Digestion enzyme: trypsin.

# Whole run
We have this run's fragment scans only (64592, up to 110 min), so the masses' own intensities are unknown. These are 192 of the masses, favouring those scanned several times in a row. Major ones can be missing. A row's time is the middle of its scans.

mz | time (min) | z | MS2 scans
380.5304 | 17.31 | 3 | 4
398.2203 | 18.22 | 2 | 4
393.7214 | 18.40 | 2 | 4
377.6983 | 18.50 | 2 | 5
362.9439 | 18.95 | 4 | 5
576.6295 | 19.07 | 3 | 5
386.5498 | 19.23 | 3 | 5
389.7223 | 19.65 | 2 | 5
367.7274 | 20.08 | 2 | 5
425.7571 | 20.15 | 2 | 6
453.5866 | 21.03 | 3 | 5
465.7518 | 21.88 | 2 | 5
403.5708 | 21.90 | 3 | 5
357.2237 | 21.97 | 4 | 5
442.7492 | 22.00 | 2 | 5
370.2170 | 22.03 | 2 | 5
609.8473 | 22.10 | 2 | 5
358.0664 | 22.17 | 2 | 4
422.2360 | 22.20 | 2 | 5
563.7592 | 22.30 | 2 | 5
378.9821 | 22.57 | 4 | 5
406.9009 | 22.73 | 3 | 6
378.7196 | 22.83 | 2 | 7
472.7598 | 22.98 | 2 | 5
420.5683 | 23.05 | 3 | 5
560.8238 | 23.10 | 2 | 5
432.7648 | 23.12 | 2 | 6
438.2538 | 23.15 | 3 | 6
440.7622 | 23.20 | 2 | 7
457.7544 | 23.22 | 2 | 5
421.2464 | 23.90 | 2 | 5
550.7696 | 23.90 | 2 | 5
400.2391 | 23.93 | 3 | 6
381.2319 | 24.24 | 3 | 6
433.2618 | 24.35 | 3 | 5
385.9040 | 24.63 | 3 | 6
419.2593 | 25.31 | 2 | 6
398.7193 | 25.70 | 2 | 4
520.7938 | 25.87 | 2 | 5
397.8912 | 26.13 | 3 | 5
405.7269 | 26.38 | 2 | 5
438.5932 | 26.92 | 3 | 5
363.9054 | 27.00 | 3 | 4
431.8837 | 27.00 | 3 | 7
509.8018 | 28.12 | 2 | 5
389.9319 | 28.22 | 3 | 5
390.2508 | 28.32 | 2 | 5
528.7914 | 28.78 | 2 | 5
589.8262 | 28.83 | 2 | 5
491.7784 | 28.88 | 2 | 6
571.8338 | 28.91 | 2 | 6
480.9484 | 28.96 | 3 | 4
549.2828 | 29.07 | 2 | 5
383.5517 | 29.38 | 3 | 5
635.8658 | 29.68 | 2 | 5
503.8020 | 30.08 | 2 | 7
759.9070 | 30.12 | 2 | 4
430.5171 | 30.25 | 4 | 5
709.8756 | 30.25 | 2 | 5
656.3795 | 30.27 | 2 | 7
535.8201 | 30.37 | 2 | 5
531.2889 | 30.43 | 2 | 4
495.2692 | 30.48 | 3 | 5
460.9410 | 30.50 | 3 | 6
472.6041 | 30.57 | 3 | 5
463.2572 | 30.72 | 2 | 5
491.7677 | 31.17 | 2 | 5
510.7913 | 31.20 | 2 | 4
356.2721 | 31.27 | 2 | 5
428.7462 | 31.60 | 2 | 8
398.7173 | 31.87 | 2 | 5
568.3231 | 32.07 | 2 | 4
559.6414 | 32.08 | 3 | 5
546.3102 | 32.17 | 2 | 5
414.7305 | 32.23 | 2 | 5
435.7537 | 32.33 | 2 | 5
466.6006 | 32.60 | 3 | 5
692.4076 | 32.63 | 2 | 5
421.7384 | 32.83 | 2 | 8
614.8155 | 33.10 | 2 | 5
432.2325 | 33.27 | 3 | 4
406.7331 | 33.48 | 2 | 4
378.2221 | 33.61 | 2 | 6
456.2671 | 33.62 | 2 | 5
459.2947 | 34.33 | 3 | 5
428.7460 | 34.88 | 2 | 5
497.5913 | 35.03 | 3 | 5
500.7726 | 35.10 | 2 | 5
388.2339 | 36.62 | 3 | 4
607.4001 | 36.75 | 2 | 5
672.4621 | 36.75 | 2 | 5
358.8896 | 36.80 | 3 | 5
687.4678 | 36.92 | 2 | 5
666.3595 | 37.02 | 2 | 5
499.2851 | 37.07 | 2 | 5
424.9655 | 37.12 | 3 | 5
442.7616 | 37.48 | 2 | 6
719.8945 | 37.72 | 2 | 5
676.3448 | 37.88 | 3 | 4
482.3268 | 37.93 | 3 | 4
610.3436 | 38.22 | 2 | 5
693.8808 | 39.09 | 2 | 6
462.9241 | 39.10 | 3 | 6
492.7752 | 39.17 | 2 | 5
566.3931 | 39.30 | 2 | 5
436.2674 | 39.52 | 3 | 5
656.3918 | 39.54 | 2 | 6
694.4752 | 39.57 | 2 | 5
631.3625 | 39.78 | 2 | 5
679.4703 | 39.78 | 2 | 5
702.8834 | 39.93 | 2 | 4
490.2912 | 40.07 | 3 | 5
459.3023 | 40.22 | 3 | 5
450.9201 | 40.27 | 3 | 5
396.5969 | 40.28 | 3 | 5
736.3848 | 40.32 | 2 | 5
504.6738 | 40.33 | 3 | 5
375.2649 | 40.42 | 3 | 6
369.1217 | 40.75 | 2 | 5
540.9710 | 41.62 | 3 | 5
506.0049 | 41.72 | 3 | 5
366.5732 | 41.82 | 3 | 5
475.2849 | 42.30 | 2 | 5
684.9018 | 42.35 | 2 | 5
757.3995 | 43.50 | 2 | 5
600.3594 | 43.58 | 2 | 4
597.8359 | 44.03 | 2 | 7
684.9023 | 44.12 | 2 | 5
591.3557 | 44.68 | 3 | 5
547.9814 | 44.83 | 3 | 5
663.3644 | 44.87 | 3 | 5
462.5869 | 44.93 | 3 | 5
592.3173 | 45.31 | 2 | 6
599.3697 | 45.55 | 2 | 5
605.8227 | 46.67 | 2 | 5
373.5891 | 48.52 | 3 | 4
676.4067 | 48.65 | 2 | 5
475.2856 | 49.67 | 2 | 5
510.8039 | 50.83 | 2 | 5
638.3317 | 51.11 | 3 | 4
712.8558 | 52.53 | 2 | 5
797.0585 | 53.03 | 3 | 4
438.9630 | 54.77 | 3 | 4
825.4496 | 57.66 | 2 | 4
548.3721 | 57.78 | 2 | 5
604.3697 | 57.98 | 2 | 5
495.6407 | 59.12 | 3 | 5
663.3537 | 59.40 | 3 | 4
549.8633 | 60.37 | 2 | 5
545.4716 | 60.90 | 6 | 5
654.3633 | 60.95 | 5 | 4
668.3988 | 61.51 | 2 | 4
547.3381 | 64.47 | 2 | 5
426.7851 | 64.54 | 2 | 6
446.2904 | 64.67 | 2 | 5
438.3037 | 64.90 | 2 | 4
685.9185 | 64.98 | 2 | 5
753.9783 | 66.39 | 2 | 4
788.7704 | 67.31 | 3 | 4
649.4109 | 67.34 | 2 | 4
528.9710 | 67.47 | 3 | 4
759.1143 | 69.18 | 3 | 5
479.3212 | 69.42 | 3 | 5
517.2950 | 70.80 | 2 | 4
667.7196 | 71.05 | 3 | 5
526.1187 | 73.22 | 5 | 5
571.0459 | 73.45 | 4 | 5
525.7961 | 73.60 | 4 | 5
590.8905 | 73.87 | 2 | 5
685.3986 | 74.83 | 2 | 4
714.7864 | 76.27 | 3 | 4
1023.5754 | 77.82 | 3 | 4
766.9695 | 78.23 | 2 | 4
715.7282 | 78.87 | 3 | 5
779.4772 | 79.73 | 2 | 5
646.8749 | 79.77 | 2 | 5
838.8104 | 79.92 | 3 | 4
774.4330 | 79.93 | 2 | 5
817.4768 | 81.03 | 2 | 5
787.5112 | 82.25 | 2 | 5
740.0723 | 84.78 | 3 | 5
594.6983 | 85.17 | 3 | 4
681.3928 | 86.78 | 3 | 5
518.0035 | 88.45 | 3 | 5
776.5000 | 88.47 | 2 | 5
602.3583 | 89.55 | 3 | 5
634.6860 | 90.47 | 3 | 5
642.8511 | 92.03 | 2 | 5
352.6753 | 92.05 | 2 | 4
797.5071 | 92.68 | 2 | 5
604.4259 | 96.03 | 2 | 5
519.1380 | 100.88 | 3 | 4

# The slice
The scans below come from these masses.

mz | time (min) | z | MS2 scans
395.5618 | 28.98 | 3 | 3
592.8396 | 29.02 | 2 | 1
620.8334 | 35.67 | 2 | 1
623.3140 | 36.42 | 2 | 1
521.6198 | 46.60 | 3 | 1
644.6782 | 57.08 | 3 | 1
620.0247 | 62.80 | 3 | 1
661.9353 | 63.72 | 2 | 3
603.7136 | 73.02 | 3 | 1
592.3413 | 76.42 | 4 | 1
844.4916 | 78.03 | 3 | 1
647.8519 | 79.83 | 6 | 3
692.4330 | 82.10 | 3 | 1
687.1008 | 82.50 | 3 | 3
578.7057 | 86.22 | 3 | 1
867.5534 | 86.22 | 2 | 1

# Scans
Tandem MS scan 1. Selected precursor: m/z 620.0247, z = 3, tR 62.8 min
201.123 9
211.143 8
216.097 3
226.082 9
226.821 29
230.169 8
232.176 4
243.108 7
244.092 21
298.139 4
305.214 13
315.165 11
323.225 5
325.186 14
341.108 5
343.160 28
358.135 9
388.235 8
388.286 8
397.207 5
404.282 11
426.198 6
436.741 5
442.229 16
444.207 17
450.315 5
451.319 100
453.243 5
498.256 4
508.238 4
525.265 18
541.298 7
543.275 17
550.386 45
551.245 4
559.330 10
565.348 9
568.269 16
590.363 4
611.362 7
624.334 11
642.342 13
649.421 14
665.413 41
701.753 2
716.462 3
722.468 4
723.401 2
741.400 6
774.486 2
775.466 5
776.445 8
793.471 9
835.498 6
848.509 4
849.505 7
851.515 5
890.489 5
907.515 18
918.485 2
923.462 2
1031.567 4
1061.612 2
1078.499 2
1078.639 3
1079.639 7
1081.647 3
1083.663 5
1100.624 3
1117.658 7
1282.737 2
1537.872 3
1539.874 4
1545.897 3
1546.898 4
Top hit: TVNEVVVPINQDVK(tmtpro)
Probability: 0.99
Assignments: 451.319: y1; 550.386: y2; 665.413: y3; 793.471: y4; 907.515: y5; 1117.658: y7; 559.330: y7++; 201.123: b2; 315.165: b3; 444.207: b4; 543.275: b5; 642.342: b6; 775.466: y4-H2O; 776.445: y4-NH3; 388.235: y4-H2O++; 890.489: y5-NH3; 1100.624: y7-NH3; 298.139: b3-NH3; 426.198: b4-H2O; 525.265: b5-H2O; 624.334: b6-H2O; 723.401: b7-H2O; 211.143: PI internal; 216.097: NE-CO internal; 226.082: NE-H2O internal; 243.108: NQ internal; 244.092: NE internal; 325.186: PIN internal; 343.160: VNE internal; 358.135: NQD internal; 442.229: VNEV internal; 453.243: PINQ internal; 568.269: PINQD internal; 305.214: intact tag

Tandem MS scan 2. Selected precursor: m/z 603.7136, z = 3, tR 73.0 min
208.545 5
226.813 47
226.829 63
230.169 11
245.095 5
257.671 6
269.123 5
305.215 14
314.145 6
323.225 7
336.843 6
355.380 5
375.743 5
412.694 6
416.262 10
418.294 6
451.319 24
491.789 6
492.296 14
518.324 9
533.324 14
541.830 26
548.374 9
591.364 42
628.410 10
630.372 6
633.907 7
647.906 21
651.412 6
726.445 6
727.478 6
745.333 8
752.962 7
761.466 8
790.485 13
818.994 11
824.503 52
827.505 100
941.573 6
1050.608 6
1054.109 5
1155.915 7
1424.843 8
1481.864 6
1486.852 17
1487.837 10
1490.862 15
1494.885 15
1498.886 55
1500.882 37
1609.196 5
Top hit: (tmtpro)-MK(tmtpro)DVVIVGALR
Probability: 0.99
Assignments: 416.262: y4; 628.410: y6; 727.478: y7; 941.573: y9; 492.296: b3++; 541.830: b4++; 591.364: b5++; 647.906: b6++; 761.466: b9++; 752.962: b9-NH3++; 305.215: intact tag

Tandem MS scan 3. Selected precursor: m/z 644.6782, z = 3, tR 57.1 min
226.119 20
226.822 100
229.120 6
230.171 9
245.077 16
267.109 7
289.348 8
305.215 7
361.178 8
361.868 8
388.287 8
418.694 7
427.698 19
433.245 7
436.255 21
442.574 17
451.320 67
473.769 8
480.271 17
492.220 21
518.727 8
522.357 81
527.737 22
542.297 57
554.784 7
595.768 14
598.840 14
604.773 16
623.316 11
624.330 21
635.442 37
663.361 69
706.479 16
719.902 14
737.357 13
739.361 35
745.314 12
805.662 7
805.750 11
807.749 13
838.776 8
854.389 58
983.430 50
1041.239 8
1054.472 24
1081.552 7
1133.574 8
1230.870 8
Top hit: (tmtpro)-MSTDDEAATAIAK(tmtpro)
Probability: 0.99
Assignments: 451.320: y1; 522.357: y2; 635.442: y3; 706.479: y4; 436.255: b1; 624.330: b3; 739.361: b4; 854.389: b5; 983.430: b6; 1054.472: b7; 305.215: intact tag

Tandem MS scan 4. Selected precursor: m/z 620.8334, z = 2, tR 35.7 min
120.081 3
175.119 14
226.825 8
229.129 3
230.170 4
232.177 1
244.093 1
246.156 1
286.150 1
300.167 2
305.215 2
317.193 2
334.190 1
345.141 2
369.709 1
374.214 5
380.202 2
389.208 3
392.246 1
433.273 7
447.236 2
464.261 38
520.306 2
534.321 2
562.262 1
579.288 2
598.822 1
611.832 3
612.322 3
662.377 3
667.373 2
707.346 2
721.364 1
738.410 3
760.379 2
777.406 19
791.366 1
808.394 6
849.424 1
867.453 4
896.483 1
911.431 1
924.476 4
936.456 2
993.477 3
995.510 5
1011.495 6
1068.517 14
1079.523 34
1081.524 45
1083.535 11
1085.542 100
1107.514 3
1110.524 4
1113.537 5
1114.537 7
Top hit: (tmtpro)-QTQDFAAR
Probability: 0.99
Assignments: 175.119: y1; 246.156: y2; 317.193: y3; 464.261: y4; 579.288: y5; 707.346: y6; 808.394: y7; 433.273: b1; 534.321: b2; 662.377: b3; 777.406: b4; 924.476: b5; 995.510: b6; 229.129: y2-NH3; 300.167: y3-NH3; 447.236: y4-NH3; 562.262: y5-NH3; 791.366: y7-NH3; 760.379: b4-NH3; 896.483: a5; 611.832: precursor-H2O++; 612.322: precursor-NH3++; 345.141: TQD internal; 120.081: immonium F; 305.215: intact tag

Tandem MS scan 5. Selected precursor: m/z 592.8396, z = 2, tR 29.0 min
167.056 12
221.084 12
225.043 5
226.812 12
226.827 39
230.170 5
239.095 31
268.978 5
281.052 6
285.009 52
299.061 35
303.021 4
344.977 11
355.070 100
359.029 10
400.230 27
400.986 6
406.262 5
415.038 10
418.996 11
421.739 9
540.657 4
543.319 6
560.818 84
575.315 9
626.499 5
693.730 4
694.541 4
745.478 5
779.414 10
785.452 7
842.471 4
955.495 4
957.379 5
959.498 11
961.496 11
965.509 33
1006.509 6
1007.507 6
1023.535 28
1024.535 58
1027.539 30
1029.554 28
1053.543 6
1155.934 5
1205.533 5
Top hit: (tmtpro)-THIEGPAR
Probability: 0.90
Assignments: 400.230: y4; 779.414: y7; 406.262: b1; 543.319: b2; 785.452: b4; 842.471: b5; 421.739: b5++

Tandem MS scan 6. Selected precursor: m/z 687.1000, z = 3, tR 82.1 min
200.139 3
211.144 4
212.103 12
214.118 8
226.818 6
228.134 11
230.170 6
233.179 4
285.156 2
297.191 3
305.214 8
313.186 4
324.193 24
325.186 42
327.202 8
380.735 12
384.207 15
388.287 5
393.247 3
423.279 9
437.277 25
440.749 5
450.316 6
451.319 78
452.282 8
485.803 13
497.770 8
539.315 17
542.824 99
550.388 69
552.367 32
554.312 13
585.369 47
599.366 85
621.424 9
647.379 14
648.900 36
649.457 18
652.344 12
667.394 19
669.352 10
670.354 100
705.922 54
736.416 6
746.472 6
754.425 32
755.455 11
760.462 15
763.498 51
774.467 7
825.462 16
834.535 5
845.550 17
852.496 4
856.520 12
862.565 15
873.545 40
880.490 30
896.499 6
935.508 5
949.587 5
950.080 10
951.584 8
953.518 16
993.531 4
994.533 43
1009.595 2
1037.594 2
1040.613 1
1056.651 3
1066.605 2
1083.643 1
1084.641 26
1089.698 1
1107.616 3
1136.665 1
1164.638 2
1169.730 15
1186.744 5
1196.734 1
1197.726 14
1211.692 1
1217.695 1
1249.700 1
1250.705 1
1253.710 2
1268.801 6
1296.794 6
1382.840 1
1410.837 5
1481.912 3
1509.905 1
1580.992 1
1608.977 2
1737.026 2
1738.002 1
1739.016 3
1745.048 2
Top hit: (tmtpro)-RADLIPNLVNVVK(tmtpro)
Probability: 0.99
Assignments: 451.319: y1; 550.388: y2; 649.457: y3; 763.498: y4; 862.565: y5; 1089.698: y7; 1186.744: y8; 647.379: b3; 324.193: b3++; 760.462: b4; 380.735: b4++; 873.545: b5; 437.277: b5++; 485.803: b6++; 1084.641: b7; 542.824: b7++; 1197.726: b8; 599.366: b8++; 1296.794: b9; 648.900: b9++; 1410.837: b10; 705.922: b10++; 1509.905: b11; 755.455: b11++; 1608.977: b12; 746.472: y4-NH3; 1169.730: y8-NH3; 585.369: y8-NH3++; 856.520: b5-NH3; 845.550: a5; 1056.651: a7; 1268.801: a9; 1382.840: a10; 1481.912: a11; 200.139: NL-CO internal; 211.144: IP internal; 212.103: PN internal; 214.118: VN internal; 228.134: NL internal; 313.186: VNV internal; 325.186: IPN internal; 327.202: NLV internal; 305.214: intact tag
Probably co-isolated: (tmtpro)-FSMPLNIGAASDTK(tmtpro) (3+), giving 539.315: b2; 552.367: y2; 667.394: y3; 670.354: b3; 754.425: y4; 825.462: y5; 880.490: b5; 896.499: y6; 953.518: y7; 994.533: b6; 1066.605: y8; 1107.616: b7; 1164.638: b8

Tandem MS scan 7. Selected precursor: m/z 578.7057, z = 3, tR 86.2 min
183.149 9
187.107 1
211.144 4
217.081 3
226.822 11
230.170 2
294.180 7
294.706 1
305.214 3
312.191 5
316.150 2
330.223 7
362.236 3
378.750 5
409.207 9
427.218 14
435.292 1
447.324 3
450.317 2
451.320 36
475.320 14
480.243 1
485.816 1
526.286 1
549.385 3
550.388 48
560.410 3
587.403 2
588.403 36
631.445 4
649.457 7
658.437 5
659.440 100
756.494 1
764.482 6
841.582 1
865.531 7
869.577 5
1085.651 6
Top hit: (tmtpro)-GLLAPITDVVK(tmtpro)
Probability: 0.99
Assignments: 451.320: y1; 550.388: y2; 649.457: y3; 764.482: y4; 865.531: y5; 362.236: b1; 475.320: b2; 588.403: b3; 659.440: b4; 756.494: b5; 869.577: b6; 1085.651: b8; 631.445: y3-H2O; 447.324: a2; 560.410: a3; 841.582: a6; 183.149: PI-CO internal; 211.144: PI internal; 217.081: TD internal; 294.180: PIT-H2O internal; 312.191: PIT internal; 316.150: TDV internal; 427.218: PITD internal; 526.286: PITDV internal; 305.214: intact tag

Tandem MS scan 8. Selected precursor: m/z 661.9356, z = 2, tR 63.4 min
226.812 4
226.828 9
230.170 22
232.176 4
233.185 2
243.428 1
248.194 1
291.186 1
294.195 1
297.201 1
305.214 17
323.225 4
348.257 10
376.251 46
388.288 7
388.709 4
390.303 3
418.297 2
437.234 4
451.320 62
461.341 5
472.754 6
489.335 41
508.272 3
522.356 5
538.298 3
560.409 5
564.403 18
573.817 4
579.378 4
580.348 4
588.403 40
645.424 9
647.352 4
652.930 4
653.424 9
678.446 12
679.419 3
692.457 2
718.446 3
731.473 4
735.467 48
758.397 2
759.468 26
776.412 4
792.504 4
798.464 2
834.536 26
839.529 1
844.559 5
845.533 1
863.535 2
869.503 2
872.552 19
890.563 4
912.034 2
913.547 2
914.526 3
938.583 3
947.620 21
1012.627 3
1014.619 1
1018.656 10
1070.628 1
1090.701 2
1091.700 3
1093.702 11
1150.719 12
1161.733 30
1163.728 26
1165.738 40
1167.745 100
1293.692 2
Top hit: (tmtpro)-ALVGNLK(tmtpro)
Probability: 0.90
Assignments: 451.320: y1; 564.403: y2; 678.446: y3; 735.467: y4; 834.536: y5; 947.620: y6; 376.251: b1; 489.335: b2; 588.403: b3; 645.424: b4; 759.468: b5; 872.552: b6; 718.446: y4-NH3; 348.257: a1; 461.341: a2; 560.409: a3; 731.473: a5; 844.559: a6; 652.930: precursor-H2O++; 653.424: precursor-NH3++; 305.214: intact tag

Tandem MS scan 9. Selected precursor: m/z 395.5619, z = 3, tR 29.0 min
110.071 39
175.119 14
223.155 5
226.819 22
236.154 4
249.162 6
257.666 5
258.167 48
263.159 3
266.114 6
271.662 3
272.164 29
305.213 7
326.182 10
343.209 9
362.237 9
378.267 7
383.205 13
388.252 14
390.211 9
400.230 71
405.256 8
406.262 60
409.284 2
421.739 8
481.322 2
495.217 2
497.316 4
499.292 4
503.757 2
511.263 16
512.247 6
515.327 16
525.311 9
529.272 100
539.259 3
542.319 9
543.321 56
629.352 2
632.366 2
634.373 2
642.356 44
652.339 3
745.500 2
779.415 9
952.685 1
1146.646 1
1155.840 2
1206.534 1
Same neutral mass as scan 5, at another charge and at about the same time. Recurring here: that scan's b1, b2, b5++, y4 and y7.
Top hit: (tmtpro)-THIEGPAR
Probability: 0.99
Assignments: 175.119: y1; 343.209: y3; 400.230: y4; 529.272: y5; 642.356: y6; 779.415: y7; 390.211: y7++; 406.262: b1; 543.321: b2; 272.164: b2++; 421.739: b5++; 326.182: y3-NH3; 383.205: y4-NH3; 511.263: y5-H2O; 512.247: y5-NH3; 525.311: b2-H2O; 263.159: b2-H2O++; 378.267: a1; 515.327: a2; 110.071: immonium H; 305.213: intact tag

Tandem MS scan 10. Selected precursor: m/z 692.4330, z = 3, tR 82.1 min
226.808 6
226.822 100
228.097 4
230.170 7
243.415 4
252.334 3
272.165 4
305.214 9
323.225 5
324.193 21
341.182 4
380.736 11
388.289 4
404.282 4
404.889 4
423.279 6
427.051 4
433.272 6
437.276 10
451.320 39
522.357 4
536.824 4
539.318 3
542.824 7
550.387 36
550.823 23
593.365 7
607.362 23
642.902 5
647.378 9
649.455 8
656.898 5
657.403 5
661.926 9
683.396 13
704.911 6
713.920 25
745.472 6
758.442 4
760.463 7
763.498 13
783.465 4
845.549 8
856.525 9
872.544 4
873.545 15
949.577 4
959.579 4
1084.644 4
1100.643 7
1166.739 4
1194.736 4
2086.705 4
Relative to scan 6, the neutral mass is about 16.00 Da heavier. The peaks in common include that scan's b4, b4++, b5, b5++, y1, y2, y3 and y4. Shifted by that mass, divided by the ion's charge: that scan's b7 to 1100.643, b7++ to 550.823, b8++ to 607.362, b9++ to 656.898, b10++ to 713.920.
Top hit: (tmtpro)-RADLIP(ox)NLVNVVK(tmtpro)
Probability: 0.70
Assignments: 451.320: y1; 550.387: y2; 649.455: y3; 763.498: y4; 647.378: b3; 324.193: b3++; 760.463: b4; 380.736: b4++; 873.545: b5; 437.276: b5++; 1100.643: b7; 550.823: b7++; 607.362: b8++; 656.898: b9++; 713.920: b10++; 593.365: y8-NH3++; 856.525: b5-NH3; 704.911: b10-H2O++; 845.549: a5; 228.097: P(ox)N internal; 341.182: IP(ox)N internal; 305.214: intact tag; 657.403: b9++ M+1

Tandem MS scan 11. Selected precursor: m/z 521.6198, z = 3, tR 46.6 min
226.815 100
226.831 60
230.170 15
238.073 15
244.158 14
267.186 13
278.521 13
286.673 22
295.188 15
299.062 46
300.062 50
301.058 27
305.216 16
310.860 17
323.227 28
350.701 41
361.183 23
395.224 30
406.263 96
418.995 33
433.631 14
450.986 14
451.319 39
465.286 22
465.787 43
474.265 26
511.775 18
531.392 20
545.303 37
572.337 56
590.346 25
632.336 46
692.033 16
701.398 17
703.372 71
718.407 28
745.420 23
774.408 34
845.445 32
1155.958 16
Top hit: (tmtpro)-TPSQAAASAIGER
Probability: 0.99
Assignments: 361.183: y3; 474.265: y4; 545.303: y5; 632.336: y6; 703.372: y7; 774.408: y8; 845.445: y9; 406.263: b1; 590.346: b3; 718.407: b4; 572.337: b3-H2O; 305.216: intact tag

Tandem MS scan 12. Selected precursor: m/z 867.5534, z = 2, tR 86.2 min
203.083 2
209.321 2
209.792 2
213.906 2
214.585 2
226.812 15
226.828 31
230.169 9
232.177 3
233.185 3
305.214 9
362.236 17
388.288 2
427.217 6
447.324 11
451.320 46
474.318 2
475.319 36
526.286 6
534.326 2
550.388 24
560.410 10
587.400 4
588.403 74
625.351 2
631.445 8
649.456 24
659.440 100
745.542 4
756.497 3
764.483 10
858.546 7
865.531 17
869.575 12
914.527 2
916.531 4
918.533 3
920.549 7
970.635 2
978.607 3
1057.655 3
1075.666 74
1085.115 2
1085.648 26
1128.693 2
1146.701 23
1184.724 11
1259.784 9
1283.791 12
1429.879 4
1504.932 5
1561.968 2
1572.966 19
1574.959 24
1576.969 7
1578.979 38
The same neutral mass as scan 7, at another charge and at about the same time. Shared peaks include scan 7's b5, b6, b8, y1, y2, y3, y4 and y5.
Top hit: (tmtpro)-GLLAPITDVVK(tmtpro)
Probability: 0.99
Assignments: 451.320: y1; 550.388: y2; 649.456: y3; 764.483: y4; 865.531: y5; 978.607: y6; 1075.666: y7; 1146.701: y8; 1259.784: y9; 362.236: b1; 475.319: b2; 588.403: b3; 659.440: b4; 756.497: b5; 869.575: b6; 1085.648: b8; 1184.724: b9; 1283.791: b10; 631.445: y3-H2O; 1057.655: y7-H2O; 1128.693: y8-H2O; 447.324: a2; 560.410: a3; 858.546: precursor-H2O++; 427.217: PITD internal; 526.286: PITDV internal; 625.351: PITDVV internal; 305.214: intact tag

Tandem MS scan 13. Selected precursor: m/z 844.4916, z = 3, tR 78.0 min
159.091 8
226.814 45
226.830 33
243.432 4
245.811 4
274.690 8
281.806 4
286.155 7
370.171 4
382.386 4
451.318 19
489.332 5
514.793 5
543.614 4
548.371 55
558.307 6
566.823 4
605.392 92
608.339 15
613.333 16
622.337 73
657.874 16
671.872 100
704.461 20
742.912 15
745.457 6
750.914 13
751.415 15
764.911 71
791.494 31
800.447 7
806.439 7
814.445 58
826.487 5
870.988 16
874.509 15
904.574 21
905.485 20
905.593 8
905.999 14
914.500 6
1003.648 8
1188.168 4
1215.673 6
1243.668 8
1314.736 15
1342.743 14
Top hit: (tmtpro)-LRDANPGSQVWVLSVGPK(tmtpro)
Probability: 0.99
Assignments: 451.318: y1; 548.371: y2; 274.690: y2++; 605.392: y3; 704.461: y4; 791.494: y5; 904.574: y6; 1003.648: y7; 874.509: b5; 514.793: b7++; 558.307: b8++; 1243.668: b9; 622.337: b9++; 1342.743: b10; 671.872: b10++; 764.911: b11++; 814.445: b12++; 870.988: b13++; 914.500: b14++; 613.333: b9-H2O++; 905.999: b14-NH3++; 1215.673: a9; 1314.736: a10; 286.155: VW internal; 370.171: PGSQ internal; 159.091: immonium W

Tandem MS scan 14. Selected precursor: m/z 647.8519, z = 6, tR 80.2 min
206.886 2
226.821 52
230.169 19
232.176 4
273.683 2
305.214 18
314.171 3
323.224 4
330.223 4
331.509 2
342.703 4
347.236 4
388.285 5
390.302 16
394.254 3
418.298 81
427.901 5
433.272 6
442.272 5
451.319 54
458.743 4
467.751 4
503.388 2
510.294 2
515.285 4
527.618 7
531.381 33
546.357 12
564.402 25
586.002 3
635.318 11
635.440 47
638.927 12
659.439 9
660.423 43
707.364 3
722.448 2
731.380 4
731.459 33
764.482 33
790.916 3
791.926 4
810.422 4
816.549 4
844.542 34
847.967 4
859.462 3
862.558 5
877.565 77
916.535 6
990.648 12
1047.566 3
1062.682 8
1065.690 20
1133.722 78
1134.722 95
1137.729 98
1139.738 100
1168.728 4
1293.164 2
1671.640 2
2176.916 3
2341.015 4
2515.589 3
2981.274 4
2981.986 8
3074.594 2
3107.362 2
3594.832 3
Top hit: no peptide assigned

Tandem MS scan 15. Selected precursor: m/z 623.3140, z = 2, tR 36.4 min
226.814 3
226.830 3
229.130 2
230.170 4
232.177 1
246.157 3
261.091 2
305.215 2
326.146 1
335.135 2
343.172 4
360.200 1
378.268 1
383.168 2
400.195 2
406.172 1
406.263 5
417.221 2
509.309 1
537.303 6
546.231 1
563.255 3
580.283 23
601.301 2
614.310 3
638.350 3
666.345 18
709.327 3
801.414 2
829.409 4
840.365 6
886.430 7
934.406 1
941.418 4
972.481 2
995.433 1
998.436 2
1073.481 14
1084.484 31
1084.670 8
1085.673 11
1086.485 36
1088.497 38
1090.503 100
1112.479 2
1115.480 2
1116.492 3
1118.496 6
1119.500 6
Top hit: (tmtpro)-TMEYGNAR
Probability: 0.99
Assignments: 246.157: y2; 360.200: y3; 417.221: y4; 580.283: y5; 709.327: y6; 840.365: y7; 406.263: b1; 537.303: b2; 666.345: b3; 829.409: b4; 886.430: b5; 229.130: y2-NH3; 343.172: y3-NH3; 400.195: y4-NH3; 563.255: y5-NH3; 378.268: a1; 509.309: a2; 638.350: a3; 801.414: a4; 614.310: precursor-H2O++; 335.135: YGN internal; 406.172: YGNA internal; 305.215: intact tag

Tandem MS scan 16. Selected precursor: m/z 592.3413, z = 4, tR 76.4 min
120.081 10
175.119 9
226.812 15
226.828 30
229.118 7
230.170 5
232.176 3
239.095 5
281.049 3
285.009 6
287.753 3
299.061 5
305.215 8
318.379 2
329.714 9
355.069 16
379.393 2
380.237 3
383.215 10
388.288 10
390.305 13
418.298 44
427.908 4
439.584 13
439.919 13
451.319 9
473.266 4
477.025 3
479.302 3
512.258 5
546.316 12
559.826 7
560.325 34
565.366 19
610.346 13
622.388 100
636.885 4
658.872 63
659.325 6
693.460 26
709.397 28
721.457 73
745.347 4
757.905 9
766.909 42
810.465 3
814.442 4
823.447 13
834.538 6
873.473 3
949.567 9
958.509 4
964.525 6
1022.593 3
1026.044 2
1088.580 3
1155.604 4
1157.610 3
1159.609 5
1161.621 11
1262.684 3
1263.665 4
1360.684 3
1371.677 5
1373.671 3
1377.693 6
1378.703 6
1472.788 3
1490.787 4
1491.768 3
Top hit: (tmtpro)-IFGVIDTPQK(tmtpro)FEAHR
Probability: 0.99
Assignments: 175.119: y1; 383.215: y3; 512.258: y4; 659.325: y5; 546.316: y6++; 610.346: y7++; 658.872: y8++; 439.584: y8+++; 709.397: y9++; 473.266: y9+++; 766.909: y10++; 823.447: y11++; 418.298: b1; 565.366: b2; 622.388: b3; 721.457: b4; 834.538: b5; 949.567: b6; 757.905: y10-H2O++; 814.442: y11-H2O++; 390.305: a1; 693.460: a4; 229.118: ID internal; 120.081: immonium F; 305.215: intact tag; 439.919: y8+++ M+1

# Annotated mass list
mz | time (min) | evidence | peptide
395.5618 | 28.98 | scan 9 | (tmtpro)-THIEGPAR
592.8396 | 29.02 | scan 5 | (tmtpro)-THIEGPAR
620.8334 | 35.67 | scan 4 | (tmtpro)-QTQDFAAR
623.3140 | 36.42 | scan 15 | (tmtpro)-TMEYGNAR
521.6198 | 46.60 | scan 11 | (tmtpro)-TPSQAAASAIGER
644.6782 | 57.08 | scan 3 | (tmtpro)-MSTDDEAATAIAK(tmtpro)
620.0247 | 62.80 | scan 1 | TVNEVVVPINQDVK(tmtpro)
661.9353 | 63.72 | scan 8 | (tmtpro)-ALVGNLK(tmtpro)
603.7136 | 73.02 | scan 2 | (tmtpro)-MK(tmtpro)DVVIVGALR
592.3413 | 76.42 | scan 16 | (tmtpro)-IFGVIDTPQK(tmtpro)FEAHR
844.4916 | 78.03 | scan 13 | (tmtpro)-LRDANPGSQVWVLSVGPK(tmtpro)
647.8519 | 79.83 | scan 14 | unknown
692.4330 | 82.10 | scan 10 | (tmtpro)-RADLIP(ox)NLVNVVK(tmtpro) (uncertain)
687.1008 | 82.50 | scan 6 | (tmtpro)-RADLIPNLVNVVK(tmtpro)
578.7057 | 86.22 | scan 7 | (tmtpro)-GLLAPITDVVK(tmtpro)
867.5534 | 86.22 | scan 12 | (tmtpro)-GLLAPITDVVK(tmtpro)